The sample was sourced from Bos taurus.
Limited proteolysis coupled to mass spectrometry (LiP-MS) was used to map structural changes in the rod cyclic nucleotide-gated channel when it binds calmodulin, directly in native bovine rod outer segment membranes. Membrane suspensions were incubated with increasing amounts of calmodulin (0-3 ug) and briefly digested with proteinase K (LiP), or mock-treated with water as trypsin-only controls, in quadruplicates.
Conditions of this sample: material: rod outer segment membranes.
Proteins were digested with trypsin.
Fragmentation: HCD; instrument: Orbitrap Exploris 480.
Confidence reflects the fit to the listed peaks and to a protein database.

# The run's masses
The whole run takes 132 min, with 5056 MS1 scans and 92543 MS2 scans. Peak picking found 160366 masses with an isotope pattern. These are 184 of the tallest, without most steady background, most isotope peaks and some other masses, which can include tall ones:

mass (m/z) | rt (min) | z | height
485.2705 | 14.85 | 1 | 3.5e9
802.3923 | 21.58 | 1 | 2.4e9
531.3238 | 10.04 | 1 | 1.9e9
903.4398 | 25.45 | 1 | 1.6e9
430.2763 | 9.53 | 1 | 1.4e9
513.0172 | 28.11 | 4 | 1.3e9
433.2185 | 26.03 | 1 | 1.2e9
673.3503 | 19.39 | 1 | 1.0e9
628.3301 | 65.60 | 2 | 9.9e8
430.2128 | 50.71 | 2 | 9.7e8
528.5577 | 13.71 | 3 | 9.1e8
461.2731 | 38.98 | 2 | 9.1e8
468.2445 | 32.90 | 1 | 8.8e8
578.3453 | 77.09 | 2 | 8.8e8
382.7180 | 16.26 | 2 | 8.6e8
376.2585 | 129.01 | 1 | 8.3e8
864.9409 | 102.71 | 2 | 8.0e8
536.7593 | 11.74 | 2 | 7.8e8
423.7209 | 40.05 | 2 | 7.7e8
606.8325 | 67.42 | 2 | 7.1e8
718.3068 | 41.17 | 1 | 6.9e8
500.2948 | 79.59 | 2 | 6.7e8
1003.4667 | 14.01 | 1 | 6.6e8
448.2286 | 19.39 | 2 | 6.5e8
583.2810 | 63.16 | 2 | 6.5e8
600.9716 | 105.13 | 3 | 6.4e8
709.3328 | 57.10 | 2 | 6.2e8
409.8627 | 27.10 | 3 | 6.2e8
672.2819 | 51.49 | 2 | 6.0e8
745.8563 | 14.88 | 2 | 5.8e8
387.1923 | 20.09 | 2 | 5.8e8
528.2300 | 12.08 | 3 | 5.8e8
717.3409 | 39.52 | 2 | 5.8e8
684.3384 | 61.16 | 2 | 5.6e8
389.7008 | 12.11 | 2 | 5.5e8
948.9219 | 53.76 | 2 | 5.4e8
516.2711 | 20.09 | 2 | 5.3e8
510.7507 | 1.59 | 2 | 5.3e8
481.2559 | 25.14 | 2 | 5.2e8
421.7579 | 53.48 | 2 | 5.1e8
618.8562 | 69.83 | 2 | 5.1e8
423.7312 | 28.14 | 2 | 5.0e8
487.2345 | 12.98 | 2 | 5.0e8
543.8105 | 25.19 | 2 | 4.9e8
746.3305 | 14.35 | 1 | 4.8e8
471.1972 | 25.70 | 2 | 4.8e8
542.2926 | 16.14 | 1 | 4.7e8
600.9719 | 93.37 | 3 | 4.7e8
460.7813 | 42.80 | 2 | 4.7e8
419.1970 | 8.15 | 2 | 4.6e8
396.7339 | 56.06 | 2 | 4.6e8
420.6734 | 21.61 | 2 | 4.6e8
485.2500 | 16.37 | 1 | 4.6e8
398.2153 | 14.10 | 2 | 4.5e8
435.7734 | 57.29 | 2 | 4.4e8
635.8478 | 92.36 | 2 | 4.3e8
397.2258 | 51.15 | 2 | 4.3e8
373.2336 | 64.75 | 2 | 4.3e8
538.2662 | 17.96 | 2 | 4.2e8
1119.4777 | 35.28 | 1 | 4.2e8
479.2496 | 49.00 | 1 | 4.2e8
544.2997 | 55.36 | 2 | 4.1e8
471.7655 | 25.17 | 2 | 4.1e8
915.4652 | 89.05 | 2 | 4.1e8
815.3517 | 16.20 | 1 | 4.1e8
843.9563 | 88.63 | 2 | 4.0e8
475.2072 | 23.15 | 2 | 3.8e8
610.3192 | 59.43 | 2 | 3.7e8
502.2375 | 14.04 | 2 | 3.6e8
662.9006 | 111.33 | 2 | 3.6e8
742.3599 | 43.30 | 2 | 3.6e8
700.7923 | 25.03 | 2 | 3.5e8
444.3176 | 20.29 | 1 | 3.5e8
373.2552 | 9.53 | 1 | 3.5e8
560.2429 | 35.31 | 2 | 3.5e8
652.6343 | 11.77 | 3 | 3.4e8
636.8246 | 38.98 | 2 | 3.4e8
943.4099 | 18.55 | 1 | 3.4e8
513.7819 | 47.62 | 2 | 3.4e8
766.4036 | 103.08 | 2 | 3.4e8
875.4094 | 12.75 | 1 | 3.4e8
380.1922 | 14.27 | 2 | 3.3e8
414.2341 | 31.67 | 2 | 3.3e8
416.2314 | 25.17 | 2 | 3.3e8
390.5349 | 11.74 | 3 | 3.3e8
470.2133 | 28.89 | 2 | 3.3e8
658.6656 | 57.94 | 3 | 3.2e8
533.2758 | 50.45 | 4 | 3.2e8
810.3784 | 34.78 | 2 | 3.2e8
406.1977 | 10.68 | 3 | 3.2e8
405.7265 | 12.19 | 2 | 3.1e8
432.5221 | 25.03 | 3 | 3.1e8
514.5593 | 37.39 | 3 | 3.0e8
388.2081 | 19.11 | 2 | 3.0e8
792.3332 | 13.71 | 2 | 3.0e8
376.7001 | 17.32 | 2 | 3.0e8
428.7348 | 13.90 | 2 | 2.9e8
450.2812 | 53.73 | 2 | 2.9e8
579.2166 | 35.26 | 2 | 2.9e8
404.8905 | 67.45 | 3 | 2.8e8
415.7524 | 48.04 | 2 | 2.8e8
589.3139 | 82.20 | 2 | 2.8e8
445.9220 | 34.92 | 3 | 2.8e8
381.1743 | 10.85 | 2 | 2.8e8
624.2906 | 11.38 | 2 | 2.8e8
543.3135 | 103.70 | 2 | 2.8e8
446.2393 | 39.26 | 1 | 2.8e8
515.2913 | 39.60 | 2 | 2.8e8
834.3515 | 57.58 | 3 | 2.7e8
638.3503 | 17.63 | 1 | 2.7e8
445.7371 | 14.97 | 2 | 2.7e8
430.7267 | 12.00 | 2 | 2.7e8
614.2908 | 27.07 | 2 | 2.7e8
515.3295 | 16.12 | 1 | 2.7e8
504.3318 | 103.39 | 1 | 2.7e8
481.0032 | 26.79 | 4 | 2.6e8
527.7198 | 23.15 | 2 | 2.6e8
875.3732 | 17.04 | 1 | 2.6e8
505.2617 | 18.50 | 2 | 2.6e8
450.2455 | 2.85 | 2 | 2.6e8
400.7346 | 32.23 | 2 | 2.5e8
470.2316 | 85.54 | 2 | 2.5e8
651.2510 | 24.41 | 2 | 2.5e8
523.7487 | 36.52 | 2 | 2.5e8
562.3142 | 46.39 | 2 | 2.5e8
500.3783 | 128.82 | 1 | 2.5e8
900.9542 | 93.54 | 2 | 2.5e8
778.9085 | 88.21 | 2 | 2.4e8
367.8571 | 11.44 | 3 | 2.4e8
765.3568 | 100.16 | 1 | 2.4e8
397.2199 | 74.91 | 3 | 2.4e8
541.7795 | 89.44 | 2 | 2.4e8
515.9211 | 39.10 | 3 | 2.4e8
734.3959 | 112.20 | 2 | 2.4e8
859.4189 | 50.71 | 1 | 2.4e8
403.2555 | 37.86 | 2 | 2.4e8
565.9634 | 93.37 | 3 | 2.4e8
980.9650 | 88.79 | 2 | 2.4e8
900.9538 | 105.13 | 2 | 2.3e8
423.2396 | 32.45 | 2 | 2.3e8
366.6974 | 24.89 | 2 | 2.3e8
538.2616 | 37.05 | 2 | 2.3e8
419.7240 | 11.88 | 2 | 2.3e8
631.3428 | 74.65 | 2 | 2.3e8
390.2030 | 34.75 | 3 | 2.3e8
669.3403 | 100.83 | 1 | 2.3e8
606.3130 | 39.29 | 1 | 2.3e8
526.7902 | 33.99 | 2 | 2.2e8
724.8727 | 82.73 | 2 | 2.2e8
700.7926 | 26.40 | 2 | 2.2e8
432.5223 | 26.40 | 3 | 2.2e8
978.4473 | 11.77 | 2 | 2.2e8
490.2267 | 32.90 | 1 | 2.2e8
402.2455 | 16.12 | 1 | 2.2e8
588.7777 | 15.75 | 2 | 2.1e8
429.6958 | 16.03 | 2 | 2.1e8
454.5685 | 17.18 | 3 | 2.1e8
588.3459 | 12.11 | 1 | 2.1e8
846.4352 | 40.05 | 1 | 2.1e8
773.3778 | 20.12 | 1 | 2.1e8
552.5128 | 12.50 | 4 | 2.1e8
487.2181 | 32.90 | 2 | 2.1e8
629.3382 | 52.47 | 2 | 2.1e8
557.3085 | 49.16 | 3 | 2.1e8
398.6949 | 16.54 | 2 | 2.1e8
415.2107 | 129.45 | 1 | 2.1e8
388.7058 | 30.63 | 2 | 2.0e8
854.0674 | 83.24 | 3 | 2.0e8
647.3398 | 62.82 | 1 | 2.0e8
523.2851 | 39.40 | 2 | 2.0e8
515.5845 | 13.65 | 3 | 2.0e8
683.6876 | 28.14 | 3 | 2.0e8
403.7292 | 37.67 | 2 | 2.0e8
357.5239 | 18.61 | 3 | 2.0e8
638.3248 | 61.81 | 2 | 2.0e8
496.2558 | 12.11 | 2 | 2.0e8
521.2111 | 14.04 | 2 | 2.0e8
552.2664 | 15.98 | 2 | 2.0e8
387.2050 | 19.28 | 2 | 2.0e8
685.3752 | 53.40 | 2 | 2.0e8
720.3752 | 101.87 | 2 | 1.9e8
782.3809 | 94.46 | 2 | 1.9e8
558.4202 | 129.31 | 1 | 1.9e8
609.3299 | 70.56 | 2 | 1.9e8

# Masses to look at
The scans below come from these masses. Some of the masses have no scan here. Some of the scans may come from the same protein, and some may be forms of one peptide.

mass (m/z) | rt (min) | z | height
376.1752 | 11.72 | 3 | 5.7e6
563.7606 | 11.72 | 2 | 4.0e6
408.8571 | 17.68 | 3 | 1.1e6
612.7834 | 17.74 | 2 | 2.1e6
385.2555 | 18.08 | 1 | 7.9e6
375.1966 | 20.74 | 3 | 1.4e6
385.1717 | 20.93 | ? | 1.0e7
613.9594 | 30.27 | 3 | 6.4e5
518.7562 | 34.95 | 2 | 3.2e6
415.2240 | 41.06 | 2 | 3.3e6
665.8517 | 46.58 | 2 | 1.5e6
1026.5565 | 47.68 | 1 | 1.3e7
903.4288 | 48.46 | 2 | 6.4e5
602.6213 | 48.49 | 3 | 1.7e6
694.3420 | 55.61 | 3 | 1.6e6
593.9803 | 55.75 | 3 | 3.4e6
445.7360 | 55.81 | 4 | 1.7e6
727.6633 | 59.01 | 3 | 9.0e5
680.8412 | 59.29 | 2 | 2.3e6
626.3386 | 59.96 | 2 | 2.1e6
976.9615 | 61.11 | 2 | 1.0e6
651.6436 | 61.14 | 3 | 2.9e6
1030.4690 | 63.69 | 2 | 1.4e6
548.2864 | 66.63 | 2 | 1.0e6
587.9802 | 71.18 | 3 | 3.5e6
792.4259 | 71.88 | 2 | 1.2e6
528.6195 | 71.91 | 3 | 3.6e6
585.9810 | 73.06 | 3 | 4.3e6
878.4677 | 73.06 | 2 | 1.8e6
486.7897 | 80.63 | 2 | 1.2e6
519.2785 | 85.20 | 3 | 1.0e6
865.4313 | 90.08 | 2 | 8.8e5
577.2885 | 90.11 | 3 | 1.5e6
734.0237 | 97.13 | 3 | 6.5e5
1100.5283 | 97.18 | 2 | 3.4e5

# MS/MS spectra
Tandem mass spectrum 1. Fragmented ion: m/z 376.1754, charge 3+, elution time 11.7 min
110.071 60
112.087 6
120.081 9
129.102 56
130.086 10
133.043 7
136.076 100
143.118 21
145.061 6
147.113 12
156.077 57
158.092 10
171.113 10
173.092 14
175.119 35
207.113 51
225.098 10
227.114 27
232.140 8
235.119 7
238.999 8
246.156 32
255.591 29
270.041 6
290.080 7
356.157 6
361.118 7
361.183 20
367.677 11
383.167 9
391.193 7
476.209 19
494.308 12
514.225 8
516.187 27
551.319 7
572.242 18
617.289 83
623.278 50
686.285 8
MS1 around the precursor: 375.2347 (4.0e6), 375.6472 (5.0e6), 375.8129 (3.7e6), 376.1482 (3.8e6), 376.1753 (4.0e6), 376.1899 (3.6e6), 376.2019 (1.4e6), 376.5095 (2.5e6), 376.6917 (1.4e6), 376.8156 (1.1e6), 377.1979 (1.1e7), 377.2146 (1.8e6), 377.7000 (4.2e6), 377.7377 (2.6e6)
Annotation: y1 +R at 175.12, y3 +SE at 391.19, y5 +PE at 617.29, y9++ at 514.23, b2 +VA at 171.11, y1-NH3 at 158.09, a2 at 143.12, imm H at 110.07, imm R-NH3 at 112.09
Candidates: {"VADSHPESER": "99%"}

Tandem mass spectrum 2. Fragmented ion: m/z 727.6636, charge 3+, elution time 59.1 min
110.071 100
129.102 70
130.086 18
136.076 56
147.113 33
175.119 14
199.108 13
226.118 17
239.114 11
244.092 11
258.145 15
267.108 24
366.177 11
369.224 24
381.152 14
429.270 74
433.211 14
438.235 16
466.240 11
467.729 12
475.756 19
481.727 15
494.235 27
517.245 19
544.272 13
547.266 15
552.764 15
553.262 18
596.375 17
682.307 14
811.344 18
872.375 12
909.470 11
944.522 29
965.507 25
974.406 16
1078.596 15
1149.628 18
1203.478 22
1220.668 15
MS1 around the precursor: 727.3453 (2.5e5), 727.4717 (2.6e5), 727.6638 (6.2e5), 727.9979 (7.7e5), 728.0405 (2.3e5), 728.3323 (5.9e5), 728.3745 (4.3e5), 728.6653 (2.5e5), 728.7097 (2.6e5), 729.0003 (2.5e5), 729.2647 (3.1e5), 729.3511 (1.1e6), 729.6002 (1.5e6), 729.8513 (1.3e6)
Annotation: y1 +K at 147.11, y3 +YQ at 438.24, y4 +D at 553.26, y5 +E at 682.31, y6 +E at 811.34, y7 +Y at 974.41, y9 +DN at 1203.48, b2 +HE at 267.11, b3 +N at 381.15, b4 +I at 494.24, b7++ +KNE at 433.21, b9++ +ID at 547.27, b14++ at 872.38, y1-H2O at 129.10, y1-NH3 at 130.09, y2-NH3 at 258.15, a2 at 239.11, a4 at 466.24, internal EN at 244.09, imm H at 110.07, imm Y at 136.08
Candidates: {"HENIKNEIDNYEEDYQK": "99%"}

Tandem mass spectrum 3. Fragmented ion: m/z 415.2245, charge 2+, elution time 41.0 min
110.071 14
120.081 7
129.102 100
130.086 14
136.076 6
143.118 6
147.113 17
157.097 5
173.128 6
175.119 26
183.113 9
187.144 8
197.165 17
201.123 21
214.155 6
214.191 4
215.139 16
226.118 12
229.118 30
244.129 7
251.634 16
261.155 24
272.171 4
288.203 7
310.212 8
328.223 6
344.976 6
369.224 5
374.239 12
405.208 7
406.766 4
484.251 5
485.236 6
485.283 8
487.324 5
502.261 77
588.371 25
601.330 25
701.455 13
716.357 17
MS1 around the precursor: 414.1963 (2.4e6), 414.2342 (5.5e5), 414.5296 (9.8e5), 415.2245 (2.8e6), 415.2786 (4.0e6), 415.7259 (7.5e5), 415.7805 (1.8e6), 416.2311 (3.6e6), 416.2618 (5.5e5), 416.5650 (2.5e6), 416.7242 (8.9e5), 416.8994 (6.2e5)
Annotation: y1 +R at 175.12, y3 +TE at 405.21, y4 +P at 502.26, y4++ at 251.63, y5 +V at 601.33, y6 +D at 716.36, b2 +LD at 229.12, y4-H2O at 484.25, y4-NH3 at 485.24, a2 at 201.12
Candidates: {"LDVPTER": "98%"}

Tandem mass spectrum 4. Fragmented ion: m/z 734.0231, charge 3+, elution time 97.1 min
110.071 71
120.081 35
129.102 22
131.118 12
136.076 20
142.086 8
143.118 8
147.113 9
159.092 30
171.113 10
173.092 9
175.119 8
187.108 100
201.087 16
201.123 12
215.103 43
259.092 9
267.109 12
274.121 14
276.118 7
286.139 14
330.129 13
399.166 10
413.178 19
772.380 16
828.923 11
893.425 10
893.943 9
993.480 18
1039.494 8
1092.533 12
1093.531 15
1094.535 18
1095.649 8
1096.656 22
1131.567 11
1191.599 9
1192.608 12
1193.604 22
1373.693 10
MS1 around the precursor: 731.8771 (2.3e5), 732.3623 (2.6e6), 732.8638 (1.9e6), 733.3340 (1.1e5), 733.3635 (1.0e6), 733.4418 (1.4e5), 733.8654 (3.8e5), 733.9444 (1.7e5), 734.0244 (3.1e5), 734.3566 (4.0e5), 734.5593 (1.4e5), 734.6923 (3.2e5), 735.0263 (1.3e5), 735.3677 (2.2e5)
Annotation: y2 +EQ at 276.12, y3 +H at 413.18, y9 at 1039.49, y13++ at 772.38, y14++ +I at 828.92, y15++ +E at 893.43, y17++ +AE at 993.48, b2 +DV at 215.10, b3 +A at 286.14, y2-NH3 at 259.09, a2 at 187.11, internal VA-CO at 143.12, internal VA at 171.11, internal AE-CO at 173.09, internal AE at 201.09, internal SL at 201.12, internal HE at 267.11, internal AEE at 330.13, imm H at 110.07, imm Y at 136.08
Candidates: {"DVAEEIANYRPTIDSLHEQ": "90%"}

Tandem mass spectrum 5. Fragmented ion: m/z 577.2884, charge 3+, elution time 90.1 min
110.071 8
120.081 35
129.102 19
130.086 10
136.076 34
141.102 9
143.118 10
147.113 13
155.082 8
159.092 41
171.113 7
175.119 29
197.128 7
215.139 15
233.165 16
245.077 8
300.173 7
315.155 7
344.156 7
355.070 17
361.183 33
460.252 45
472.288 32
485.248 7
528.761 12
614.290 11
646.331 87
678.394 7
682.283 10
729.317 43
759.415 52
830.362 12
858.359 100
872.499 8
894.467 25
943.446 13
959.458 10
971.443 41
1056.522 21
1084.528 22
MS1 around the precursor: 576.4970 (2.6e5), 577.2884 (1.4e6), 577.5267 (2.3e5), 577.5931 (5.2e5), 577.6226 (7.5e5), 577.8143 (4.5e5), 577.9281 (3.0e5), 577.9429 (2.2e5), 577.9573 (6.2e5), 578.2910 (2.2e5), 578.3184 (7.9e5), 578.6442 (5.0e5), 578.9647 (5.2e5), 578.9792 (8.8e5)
Annotation: y1 +R at 175.12, y3 +GE at 361.18, y4 +V at 460.25, y5 +W at 646.33, y6 +L at 759.42, y7 +I at 872.50, b4 at 485.25, b5 +E at 614.29, b6 +D at 729.32, b7 +E at 858.36, b8 +I at 971.44, b9 +L at 1084.53, y3-NH3 at 344.16, y5-NH3++ at 315.16, a7 at 830.36, a8 at 943.45, internal ED at 245.08, internal LW at 300.17, imm W at 159.09
Candidates: {"NRDVEDEILWVGER": "99%"}

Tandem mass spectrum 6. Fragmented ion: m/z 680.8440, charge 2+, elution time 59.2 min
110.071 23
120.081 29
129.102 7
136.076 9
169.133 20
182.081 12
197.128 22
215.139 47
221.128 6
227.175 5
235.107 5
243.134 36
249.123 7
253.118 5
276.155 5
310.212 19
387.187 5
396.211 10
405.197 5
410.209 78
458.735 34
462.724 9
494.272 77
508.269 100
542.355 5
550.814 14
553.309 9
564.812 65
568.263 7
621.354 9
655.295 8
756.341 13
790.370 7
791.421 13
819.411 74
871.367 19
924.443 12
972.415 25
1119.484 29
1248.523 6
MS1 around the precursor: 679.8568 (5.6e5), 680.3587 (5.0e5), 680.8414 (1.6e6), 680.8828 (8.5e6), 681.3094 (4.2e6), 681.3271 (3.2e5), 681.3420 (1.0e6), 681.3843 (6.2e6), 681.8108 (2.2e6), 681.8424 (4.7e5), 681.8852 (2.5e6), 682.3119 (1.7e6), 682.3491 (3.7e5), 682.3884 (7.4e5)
Annotation: y1 +Y at 182.08, y2 +A at 253.12, b8 at 924.44, b8++ at 462.72, y2-H2O at 235.11, b7-H2O++ at 396.21, imm H at 110.07, imm Y at 136.08
Candidates: {"KHEAIETDIAAY": "50%"}

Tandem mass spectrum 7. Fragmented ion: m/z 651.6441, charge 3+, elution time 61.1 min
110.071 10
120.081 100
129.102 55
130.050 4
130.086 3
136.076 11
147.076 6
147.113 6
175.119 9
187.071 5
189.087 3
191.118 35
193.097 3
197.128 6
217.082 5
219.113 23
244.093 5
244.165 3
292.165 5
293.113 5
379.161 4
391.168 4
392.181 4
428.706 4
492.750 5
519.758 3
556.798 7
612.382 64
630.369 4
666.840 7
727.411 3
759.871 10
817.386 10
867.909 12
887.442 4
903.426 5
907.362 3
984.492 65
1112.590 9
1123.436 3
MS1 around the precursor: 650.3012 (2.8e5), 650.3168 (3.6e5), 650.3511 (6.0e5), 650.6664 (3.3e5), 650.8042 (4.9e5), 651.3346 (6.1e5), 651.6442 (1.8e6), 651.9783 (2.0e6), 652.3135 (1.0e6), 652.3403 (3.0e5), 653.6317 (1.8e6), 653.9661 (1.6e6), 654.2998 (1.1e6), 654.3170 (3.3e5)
Annotation: y1 +R at 175.12, y5 at 612.38, y6 +D at 727.41, y7 +C[+57.0215] at 887.44, y8 +P at 984.49, y8++ at 492.75, y9 +K at 1112.59, y9++ at 556.80, y11++ +GY at 666.84, y13++ +GE at 759.87, y14++ +D at 817.39, y15++ +T at 867.91, y16++ +A at 903.43, b2 +FA at 219.11, a2 at 191.12, a3 at 292.17, internal GE at 187.07, internal TD-CO at 189.09, internal TD at 217.08, internal GEG at 244.09, imm F at 120.08, imm Y at 136.08
Candidates: {"FATDGEGYKPC[+57.0215]DPQVIR": "99%"}

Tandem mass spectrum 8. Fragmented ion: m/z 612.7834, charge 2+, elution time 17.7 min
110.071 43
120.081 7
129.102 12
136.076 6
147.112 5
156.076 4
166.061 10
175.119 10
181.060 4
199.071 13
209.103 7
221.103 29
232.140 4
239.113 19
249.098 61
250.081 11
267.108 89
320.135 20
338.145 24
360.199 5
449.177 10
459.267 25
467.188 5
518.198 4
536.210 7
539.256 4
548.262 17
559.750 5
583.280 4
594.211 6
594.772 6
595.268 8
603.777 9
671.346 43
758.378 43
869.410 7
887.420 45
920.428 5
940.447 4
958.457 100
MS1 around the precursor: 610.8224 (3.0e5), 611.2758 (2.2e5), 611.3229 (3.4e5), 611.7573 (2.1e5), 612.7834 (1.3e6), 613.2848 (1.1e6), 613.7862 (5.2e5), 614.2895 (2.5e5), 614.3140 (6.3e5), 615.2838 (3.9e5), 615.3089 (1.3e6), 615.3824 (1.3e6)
Annotation: y1 +R at 175.12, y2 +G at 232.14, y3 +Q at 360.20, y4 +V at 459.27, y6 +PD at 671.35, y7 +S at 758.38, y8 +E at 887.42, y9 +A at 958.46, y10++ +H at 548.26, b2 +EH at 267.11, b3 +A at 338.15, b4 +E at 467.19, y8-H2O at 869.41, y9-H2O at 940.45, y10-H2O++ at 539.26, b2-H2O at 249.10, b3-H2O at 320.14, b4-H2O at 449.18, b5-H2O at 536.21, a2 at 239.11, p-H2O++ at 603.78, internal HA at 209.10, imm H at 110.07
Candidates: {"EHAESPDVQGR": "99%"}

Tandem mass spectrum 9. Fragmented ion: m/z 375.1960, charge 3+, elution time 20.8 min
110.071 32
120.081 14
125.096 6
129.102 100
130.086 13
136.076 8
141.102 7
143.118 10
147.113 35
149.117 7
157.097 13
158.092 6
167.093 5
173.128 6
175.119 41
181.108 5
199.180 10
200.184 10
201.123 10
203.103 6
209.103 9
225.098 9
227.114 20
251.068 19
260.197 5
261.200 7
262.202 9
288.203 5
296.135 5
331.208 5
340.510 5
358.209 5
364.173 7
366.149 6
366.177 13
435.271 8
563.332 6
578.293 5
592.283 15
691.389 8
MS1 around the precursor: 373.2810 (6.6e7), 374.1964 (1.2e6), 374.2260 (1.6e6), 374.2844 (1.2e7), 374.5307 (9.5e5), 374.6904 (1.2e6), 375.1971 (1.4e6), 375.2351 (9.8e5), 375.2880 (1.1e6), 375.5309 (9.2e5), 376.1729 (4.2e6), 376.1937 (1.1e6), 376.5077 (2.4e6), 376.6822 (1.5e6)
Annotation: y1 +R at 175.12, y2 +L at 288.20, y3 +F at 435.27, y4 +Q at 563.33, y5 +Q at 691.39, b2 +SH at 225.10, b3 +A at 296.14, y1-NH3 at 158.09, imm H at 110.07, imm F at 120.08
Candidates: {"SHAHQQFLR": "99%"}

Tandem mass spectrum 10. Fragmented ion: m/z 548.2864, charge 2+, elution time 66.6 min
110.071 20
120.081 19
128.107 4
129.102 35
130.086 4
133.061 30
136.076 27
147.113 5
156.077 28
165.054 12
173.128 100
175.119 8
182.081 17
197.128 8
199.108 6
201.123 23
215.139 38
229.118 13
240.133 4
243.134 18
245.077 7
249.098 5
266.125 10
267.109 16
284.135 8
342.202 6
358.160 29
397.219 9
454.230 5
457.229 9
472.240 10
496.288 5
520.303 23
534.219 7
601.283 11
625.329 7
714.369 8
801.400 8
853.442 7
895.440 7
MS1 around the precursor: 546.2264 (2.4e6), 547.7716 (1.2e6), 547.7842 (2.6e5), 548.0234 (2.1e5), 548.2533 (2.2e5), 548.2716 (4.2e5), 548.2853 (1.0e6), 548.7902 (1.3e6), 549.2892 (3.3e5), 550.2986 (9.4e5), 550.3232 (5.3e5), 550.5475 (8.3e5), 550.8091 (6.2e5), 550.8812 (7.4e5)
Annotation: y1 +H at 156.08, y2 +Q at 284.14, y3 +I at 397.22, y4 +V at 496.29, y5 +E at 625.33, y7 +DL at 853.44, b2 +LE at 243.13, b3 +D at 358.16, y2-H2O at 266.13, y2-NH3 at 267.11, y4-NH3++ at 240.13, a2 at 215.14, internal LEV at 342.20, internal DLEV at 457.23, imm H at 110.07
Candidates: {"LEDLEVIQH": "99%"}

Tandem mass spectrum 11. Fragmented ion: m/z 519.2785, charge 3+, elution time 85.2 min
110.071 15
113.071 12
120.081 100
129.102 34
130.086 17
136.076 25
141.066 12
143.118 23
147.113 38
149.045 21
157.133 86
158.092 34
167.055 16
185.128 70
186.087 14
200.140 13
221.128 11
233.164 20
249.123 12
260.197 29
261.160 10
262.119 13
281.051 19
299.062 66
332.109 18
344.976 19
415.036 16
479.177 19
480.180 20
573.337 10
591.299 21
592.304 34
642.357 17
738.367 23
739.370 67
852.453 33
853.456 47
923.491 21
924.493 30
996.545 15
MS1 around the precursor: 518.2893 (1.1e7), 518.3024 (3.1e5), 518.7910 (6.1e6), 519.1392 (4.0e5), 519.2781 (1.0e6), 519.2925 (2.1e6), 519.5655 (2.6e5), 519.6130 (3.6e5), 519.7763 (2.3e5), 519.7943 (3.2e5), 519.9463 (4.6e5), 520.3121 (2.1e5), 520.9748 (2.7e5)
Annotation: y1 +K at 147.11, y9 at 996.55, b2 +NA at 186.09, y1-H2O at 129.10, y1-NH3 at 130.09, a2 at 158.09, imm H at 110.07, imm F at 120.08
Candidates: {"NAFNLAEQHLGLTK": "60%"}

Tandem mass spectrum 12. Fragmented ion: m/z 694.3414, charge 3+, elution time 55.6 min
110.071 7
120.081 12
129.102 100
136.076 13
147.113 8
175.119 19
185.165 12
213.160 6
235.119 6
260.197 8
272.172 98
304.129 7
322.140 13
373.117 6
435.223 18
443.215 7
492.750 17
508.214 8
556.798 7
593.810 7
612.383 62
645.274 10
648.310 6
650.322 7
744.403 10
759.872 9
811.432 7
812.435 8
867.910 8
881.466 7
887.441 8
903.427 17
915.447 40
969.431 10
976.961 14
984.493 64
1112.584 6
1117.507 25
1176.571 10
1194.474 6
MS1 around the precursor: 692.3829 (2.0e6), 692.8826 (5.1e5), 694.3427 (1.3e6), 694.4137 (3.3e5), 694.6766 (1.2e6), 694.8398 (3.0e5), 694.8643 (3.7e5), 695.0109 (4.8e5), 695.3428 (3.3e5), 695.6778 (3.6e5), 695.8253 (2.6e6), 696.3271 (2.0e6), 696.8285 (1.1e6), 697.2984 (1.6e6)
Compared with scan 7, the neutral mass is about 128.09 Da heavier. Recurring here: that scan's y7, y8, y8++, y9, y9++, y13++, y15++ and y16++.
Annotation: y1 +R at 175.12, y5 at 612.38, y7 +C[+57.0215]D at 887.44, y8 +P at 984.49, y8++ at 492.75, y9 +K at 1112.58, y9++ at 556.80, y13++ at 759.87, y15++ +TD at 867.91, y16++ +A at 903.43, y17++ +F at 976.96, b9 at 969.43, y7-H2O++ at 435.22, b11-H2O at 1176.57, internal VI-CO at 185.17, internal VI at 213.16, internal PC[+57.0215]D at 373.12, imm F at 120.08, imm Y at 136.08
Candidates: {"KFATDGEGYKPC[+57.0215]DPQVIR": "99%"}

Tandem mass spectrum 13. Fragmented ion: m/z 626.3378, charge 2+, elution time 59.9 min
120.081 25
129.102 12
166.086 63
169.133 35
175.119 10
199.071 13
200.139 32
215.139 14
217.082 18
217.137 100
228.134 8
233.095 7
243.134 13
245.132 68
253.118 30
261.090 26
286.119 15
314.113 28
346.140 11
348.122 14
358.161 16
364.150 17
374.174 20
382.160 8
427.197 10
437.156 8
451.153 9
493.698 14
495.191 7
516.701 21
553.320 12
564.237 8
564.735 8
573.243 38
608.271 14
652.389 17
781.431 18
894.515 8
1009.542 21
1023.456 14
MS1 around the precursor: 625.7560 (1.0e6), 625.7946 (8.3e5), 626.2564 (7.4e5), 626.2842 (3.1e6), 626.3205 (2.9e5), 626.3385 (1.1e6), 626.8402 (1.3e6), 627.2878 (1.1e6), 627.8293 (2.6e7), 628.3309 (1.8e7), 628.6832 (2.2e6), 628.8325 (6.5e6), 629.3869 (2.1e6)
Relative to scan 10, the neutral mass is about 156.10 Da heavier. The peaks in common include scan 10's b2 and b3. Shifted by that mass: that scan's y3 to 553.32 (y4 here), y4 to 652.39 (y5 here), y5 to 781.43 (y6 here), y7 to 1009.54 (y8 here).
Annotation: y1 +R at 175.12, y4 +IQH at 553.32, y5 +V at 652.39, y6 +E at 781.43, y7 +L at 894.52, y8 +D at 1009.54, b2 +LE at 243.13, b3 +D at 358.16, a2 at 215.14
Candidates: {"LEDLEVIQHR": "99%"}

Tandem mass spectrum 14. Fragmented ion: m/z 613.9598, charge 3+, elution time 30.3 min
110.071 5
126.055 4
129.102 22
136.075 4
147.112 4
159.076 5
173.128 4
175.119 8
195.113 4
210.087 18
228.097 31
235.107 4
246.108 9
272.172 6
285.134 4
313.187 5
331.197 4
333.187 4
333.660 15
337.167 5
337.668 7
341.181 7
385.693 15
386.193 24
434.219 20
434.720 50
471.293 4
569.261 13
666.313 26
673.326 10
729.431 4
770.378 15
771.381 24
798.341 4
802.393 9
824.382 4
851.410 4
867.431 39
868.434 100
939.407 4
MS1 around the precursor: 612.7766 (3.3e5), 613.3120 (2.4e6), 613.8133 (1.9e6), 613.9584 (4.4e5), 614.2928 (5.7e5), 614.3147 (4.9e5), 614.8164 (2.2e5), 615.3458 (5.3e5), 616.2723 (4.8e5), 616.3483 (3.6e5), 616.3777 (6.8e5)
Annotation: y1 +R at 175.12, y4 +PHC[+57.0215] at 569.26, y4++ at 285.13, y5 +P at 666.31, y5++ at 333.66, y7 +GT at 824.38, y8 +D at 939.41, b8 at 802.39, y3-NH3++ at 228.10, imm H at 110.07
Candidates: {"KITEGASDVDGTPPHC[+57.0215]R": "90%"}

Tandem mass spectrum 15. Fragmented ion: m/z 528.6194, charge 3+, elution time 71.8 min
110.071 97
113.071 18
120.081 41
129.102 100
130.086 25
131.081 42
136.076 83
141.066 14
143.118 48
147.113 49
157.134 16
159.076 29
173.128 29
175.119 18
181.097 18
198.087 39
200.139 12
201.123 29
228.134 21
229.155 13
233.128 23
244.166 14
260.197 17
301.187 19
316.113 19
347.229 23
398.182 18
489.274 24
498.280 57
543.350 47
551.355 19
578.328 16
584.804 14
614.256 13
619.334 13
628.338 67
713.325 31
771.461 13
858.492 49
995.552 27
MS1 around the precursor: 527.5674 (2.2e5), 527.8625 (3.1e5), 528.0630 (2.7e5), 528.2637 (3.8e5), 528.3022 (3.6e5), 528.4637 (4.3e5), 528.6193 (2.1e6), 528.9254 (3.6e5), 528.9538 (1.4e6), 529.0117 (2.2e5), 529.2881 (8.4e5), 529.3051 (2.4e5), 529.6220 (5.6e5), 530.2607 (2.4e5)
Annotation: y1 +K at 147.11, y2 +L at 260.20, y3 +S at 347.23, y5 +PV at 543.35, y7 +EV at 771.46, y8 +S at 858.49, y9 +H at 995.55, y9++ at 498.28, y11++ +PY at 628.34, b2 +AS at 159.08, y1-H2O at 129.10, y1-NH3 at 130.09, y9-H2O++ at 489.27, y11-H2O++ at 619.33, b2-H2O at 141.07, b3-H2O at 198.09, a2 at 131.08, internal SL-CO at 173.13, internal SL at 201.12, internal PYH at 398.18, internal PYHSE at 614.26, internal PYHSEV at 713.33, imm H at 110.07, imm Y at 136.08
Candidates: {"ASGIPYHSEVPVSLK": "99%"}

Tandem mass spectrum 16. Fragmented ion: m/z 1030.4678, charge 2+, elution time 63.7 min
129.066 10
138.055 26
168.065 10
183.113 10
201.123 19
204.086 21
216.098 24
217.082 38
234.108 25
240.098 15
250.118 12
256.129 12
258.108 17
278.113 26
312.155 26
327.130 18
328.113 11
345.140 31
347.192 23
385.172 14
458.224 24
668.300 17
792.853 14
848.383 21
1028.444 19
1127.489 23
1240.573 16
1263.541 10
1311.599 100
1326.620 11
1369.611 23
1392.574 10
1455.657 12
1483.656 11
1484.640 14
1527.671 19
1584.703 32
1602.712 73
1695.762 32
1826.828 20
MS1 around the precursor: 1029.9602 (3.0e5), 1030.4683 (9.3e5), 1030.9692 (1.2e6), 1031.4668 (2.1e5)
Annotation: y2 +NT at 234.11, y10 at 1263.54, y11 +E at 1392.57, y13 +PL at 1602.71, b2 +IS at 201.12, b4 +EQ at 458.22, b11 at 1326.62, b12 +E at 1455.66, b13 +E at 1584.70, b13++ at 792.85, b15 +LE at 1826.83, y2-H2O at 216.10, y2-NH3 at 217.08, y3-H2O at 345.14, b2-H2O at 183.11, b3-H2O at 312.16, internal EQ-H2O at 240.10, internal EQ at 258.11
Candidates: {"ISEQPLEEREDEELENT": "99%"}

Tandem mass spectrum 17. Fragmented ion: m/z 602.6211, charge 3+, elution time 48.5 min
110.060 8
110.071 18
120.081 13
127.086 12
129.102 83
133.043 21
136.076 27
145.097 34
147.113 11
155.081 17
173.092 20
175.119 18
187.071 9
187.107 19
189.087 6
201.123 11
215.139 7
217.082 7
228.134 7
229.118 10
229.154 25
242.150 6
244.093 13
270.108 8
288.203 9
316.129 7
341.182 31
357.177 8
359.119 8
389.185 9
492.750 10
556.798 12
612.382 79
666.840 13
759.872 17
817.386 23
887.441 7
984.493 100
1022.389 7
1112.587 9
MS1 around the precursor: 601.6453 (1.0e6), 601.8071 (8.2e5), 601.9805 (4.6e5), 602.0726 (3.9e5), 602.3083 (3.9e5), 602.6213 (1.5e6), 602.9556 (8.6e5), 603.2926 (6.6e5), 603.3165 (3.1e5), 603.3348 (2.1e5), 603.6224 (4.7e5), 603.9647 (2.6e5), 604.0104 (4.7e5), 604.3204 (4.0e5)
Against scan 7, this peptide measures about 147.07 Da lighter. Recurring here: scan 7's y7, y8, y8++, y9, y9++, y11++, y13++ and y14++.
Annotation: y1 +R at 175.12, y2 +I at 288.20, y5 +PQV at 612.38, y7 +C[+57.0215]D at 887.44, y8 +P at 984.49, y8++ at 492.75, y9 +K at 1112.59, y9++ at 556.80, y11++ +GY at 666.84, y13++ +GE at 759.87, y14++ +D at 817.39, b2 +AT at 173.09, b2-H2O at 155.08, b3-H2O at 270.11, a2 at 145.10, internal GE at 187.07, internal TD-CO at 189.09, internal TD at 217.08, internal QV at 228.13, internal GEG at 244.09, internal DGEG at 359.12, imm C(cam) at 133.04, imm Y at 136.08
Candidates: {"ATDGEGYKPC[+57.0215]DPQVIR": "99%"}

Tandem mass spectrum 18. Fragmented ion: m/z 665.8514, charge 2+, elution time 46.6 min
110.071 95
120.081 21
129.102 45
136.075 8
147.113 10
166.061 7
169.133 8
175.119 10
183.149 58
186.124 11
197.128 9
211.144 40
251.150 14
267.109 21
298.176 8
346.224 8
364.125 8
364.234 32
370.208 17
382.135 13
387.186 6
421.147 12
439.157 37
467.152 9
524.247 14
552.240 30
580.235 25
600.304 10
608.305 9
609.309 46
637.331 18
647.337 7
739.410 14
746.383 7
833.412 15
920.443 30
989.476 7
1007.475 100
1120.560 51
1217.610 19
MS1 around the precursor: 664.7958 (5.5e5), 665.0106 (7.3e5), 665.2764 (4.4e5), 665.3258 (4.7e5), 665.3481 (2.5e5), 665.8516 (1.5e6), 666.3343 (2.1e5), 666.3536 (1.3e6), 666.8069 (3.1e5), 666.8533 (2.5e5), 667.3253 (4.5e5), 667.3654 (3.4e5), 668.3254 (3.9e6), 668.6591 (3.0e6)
Annotation: y1 +R at 175.12, y6 at 746.38, y7 +S at 833.41, y8 +S at 920.44, y9 +S at 1007.48, y10 +L at 1120.56, y11 +P at 1217.61, y11++ at 609.31, b2 +IP at 211.14, y11-H2O++ at 600.30, a2 at 183.15, internal PLS at 298.18
Candidates: {"IPLSSSNQEISR": "99%"}

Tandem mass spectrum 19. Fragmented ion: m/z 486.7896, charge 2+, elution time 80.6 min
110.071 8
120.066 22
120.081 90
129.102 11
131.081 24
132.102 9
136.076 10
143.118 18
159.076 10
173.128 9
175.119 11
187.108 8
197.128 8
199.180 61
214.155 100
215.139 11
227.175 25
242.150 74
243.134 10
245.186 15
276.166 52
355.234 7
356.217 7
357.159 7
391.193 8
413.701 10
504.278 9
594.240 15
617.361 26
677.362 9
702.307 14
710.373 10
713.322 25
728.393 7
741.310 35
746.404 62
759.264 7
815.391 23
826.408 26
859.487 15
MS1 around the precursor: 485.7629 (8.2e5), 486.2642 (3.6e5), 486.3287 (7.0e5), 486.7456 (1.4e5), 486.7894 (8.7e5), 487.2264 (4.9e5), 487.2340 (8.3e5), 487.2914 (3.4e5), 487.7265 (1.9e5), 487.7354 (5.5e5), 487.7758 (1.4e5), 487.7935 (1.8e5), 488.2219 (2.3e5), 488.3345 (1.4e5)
Annotation: y1 +R at 175.12, y2 +T at 276.17, y3 +D at 391.19, y4 +I at 504.28, y5 +L at 617.36, y6 +E at 746.40, y7 +L at 859.49, b2 +LL at 227.18, b3 +E at 356.22, y6-H2O at 728.39, a2 at 199.18
Candidates: {"LLELIDTR": "95%"}

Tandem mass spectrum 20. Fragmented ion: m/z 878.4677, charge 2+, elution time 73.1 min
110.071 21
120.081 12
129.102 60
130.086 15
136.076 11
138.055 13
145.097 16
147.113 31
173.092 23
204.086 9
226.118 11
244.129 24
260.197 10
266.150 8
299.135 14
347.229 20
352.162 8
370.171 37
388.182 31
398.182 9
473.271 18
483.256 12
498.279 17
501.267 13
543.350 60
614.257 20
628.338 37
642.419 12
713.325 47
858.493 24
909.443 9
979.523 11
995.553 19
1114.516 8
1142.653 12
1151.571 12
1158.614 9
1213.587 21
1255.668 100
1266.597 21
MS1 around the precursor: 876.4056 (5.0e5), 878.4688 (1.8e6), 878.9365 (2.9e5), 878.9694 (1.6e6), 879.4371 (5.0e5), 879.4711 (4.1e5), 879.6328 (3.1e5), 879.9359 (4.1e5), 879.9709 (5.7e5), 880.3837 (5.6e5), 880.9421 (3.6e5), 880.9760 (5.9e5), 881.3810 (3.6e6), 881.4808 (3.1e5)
Against scan 15, the neutral mass is about 172.08 Da heavier. The peaks in common include that scan's y1, y2, y3, y5, y8, y9, y9++ and y11++.
Annotation: y1 +K at 147.11, y2 +L at 260.20, y3 +S at 347.23, y5 +PV at 543.35, y6 +V at 642.42, y8 +SE at 858.49, y9 +H at 995.55, y9++ at 498.28, y10 +Y at 1158.61, y11 +P at 1255.67, y11++ at 628.34, b2 +TA at 173.09, b3 +A at 244.13, b5 +SG at 388.18, b6 +I at 501.27, b11 at 1114.52, b12 +V at 1213.59, y1-H2O at 129.10, y1-NH3 at 130.09, b3-H2O at 226.12, b5-H2O at 370.17, b6-H2O at 483.26, a2 at 145.10, a6 at 473.27, internal PYH at 398.18, internal PYHSE at 614.26, internal PYHSEV at 713.33, imm H at 110.07, imm Y at 136.08
Candidates: {"TAASGIPYHSEVPVSLK": "99%"}

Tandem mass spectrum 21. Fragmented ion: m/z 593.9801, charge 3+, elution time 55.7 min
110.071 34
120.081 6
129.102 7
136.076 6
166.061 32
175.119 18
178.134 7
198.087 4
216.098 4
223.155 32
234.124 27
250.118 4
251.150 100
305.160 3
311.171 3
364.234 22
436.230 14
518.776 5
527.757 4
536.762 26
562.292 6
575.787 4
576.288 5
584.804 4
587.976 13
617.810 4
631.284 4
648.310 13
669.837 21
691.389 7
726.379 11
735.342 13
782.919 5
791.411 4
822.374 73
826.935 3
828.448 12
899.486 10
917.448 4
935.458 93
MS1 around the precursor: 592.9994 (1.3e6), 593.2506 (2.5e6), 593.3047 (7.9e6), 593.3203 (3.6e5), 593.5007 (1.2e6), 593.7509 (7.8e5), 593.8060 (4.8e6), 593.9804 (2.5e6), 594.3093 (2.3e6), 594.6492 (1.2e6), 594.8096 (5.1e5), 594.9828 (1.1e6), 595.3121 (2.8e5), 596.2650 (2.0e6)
Annotation: y1 +R at 175.12, y5 at 691.39, y6 +H at 828.45, y7 +A at 899.49, y8++ +H at 518.78, y9++ +S at 562.29, y11++ +SQ at 669.84, y12++ +L at 726.38, y13++ +L at 782.92, b2 +QS at 216.10, y10-NH3++ at 617.81, b2-H2O at 198.09, b3-H2O at 311.17, b9-NH3 at 935.46, b10-NH3++ at 536.76, p-H2O+++ at 587.98, imm H at 110.07, imm F at 120.08
Candidates: {"QSLLSQSHAHQQFLR": "99%"}

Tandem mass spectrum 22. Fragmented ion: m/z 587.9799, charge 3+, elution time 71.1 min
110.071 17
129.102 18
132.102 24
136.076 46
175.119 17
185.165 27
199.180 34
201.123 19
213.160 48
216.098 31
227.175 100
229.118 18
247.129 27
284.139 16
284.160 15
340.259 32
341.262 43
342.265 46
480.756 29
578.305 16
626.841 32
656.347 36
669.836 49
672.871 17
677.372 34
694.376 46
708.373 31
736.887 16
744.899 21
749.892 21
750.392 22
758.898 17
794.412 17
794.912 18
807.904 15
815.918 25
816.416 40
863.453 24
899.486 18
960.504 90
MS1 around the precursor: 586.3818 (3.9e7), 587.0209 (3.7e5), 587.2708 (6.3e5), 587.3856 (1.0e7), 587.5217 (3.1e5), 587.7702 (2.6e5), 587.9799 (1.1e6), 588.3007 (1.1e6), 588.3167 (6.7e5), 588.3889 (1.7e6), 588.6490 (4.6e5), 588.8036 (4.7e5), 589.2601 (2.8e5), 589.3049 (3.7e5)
Annotation: nothing assigned
Candidates: none found

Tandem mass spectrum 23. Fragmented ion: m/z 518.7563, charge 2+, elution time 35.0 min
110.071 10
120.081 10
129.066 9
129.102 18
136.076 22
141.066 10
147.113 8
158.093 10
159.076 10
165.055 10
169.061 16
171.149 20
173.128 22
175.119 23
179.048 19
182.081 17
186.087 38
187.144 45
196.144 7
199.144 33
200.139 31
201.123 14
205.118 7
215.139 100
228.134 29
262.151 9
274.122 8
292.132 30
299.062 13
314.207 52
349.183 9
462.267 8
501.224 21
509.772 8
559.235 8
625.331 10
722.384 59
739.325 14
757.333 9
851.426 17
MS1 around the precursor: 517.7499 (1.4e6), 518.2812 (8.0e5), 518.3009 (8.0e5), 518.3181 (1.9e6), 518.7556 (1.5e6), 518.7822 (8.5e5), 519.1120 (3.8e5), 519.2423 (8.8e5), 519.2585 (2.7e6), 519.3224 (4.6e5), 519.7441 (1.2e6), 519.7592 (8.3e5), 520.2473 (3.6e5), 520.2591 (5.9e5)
Annotation: y1 +R at 175.12, y2 +S at 262.15, y3 +S at 349.18, y4 +L at 462.27, y5 +Y at 625.33, y6 +P at 722.38, y7 +E at 851.43, b2 +GQ at 186.09, b2-NH3 at 169.06, a2 at 158.09, imm Y at 136.08
Candidates: {"GQEPYLSSR": "99%"}

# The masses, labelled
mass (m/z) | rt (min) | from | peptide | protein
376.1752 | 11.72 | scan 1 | VADSHPESER | SPTBN1
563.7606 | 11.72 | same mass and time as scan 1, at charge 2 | VADSHPESER | SPTBN1
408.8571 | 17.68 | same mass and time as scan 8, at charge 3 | EHAESPDVQGR | SPTBN1
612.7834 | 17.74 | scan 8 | EHAESPDVQGR | SPTBN1
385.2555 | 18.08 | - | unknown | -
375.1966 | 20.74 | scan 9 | SHAHQQFLR | SPTBN1
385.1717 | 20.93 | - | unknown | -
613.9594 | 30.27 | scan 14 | KITEGASDVDGTPPHC[+57.0215]R | ERMN
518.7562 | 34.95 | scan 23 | GQEPYLSSR | SPTBN1
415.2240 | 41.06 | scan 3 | LDVPTER | ERMN
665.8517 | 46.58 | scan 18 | IPLSSSNQEISR | ERMN
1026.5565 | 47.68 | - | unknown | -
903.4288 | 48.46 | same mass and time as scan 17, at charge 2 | ATDGEGYKPC[+57.0215]DPQVIR | SPTBN1
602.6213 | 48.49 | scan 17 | ATDGEGYKPC[+57.0215]DPQVIR | SPTBN1
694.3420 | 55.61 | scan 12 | KFATDGEGYKPC[+57.0215]DPQVIR | SPTBN1
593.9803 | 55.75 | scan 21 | QSLLSQSHAHQQFLR | SPTBN1
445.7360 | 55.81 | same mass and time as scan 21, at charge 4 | QSLLSQSHAHQQFLR | SPTBN1
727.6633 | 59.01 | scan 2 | HENIKNEIDNYEEDYQK | SPTBN1
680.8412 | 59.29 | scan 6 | KHEAIETDIAAY (only a guess) | SPTBN1, if the peptide is right
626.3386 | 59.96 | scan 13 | LEDLEVIQHR | SPTBN1
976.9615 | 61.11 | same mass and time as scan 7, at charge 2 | FATDGEGYKPC[+57.0215]DPQVIR | SPTBN1
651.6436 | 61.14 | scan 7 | FATDGEGYKPC[+57.0215]DPQVIR | SPTBN1
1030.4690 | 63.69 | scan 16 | ISEQPLEEREDEELENT | ERMN
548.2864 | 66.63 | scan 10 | LEDLEVIQH | SPTBN1
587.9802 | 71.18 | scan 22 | unknown | -
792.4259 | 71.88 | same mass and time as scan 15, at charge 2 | ASGIPYHSEVPVSLK | SPTBN1
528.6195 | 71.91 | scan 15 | ASGIPYHSEVPVSLK | SPTBN1
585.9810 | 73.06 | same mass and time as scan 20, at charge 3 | TAASGIPYHSEVPVSLK | SPTBN1
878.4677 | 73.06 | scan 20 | TAASGIPYHSEVPVSLK | SPTBN1
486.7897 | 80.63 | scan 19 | LLELIDTR | SPTBN1
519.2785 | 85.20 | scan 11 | NAFNLAEQHLGLTK (uncertain) | SPTBN1, if the peptide is right
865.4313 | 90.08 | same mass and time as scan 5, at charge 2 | NRDVEDEILWVGER | SPTBN1
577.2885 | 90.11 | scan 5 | NRDVEDEILWVGER | SPTBN1
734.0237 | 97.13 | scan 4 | DVAEEIANYRPTIDSLHEQ | SPTBN1
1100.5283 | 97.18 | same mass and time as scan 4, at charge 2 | DVAEEIANYRPTIDSLHEQ | SPTBN1

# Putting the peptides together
- Scans 1, 2, 4, 5, 7, 8, 9, 10, 12, 13, 15, 17, 19, 20, 21 and 23: 16 peptides of Spectrin beta chain (SPTBN1, A0A3Q1MXU7). These scans cover residues 593-610, 788-806, 813-823, 881-890, 1104-1120, 1162-1176, 1491-1504, 1658-1667, 1789-1796, 2034-2042 and 2241-2257 of its 2363 residues. Scans 6 and 11 may belong here too.
- Scans 3, 14, 16 and 18: 4 peptides of Ermin (ERMN, Q3ZBR9). These scans cover residues 28-44, 49-55, 117-128 and 133-149 of its 282 residues.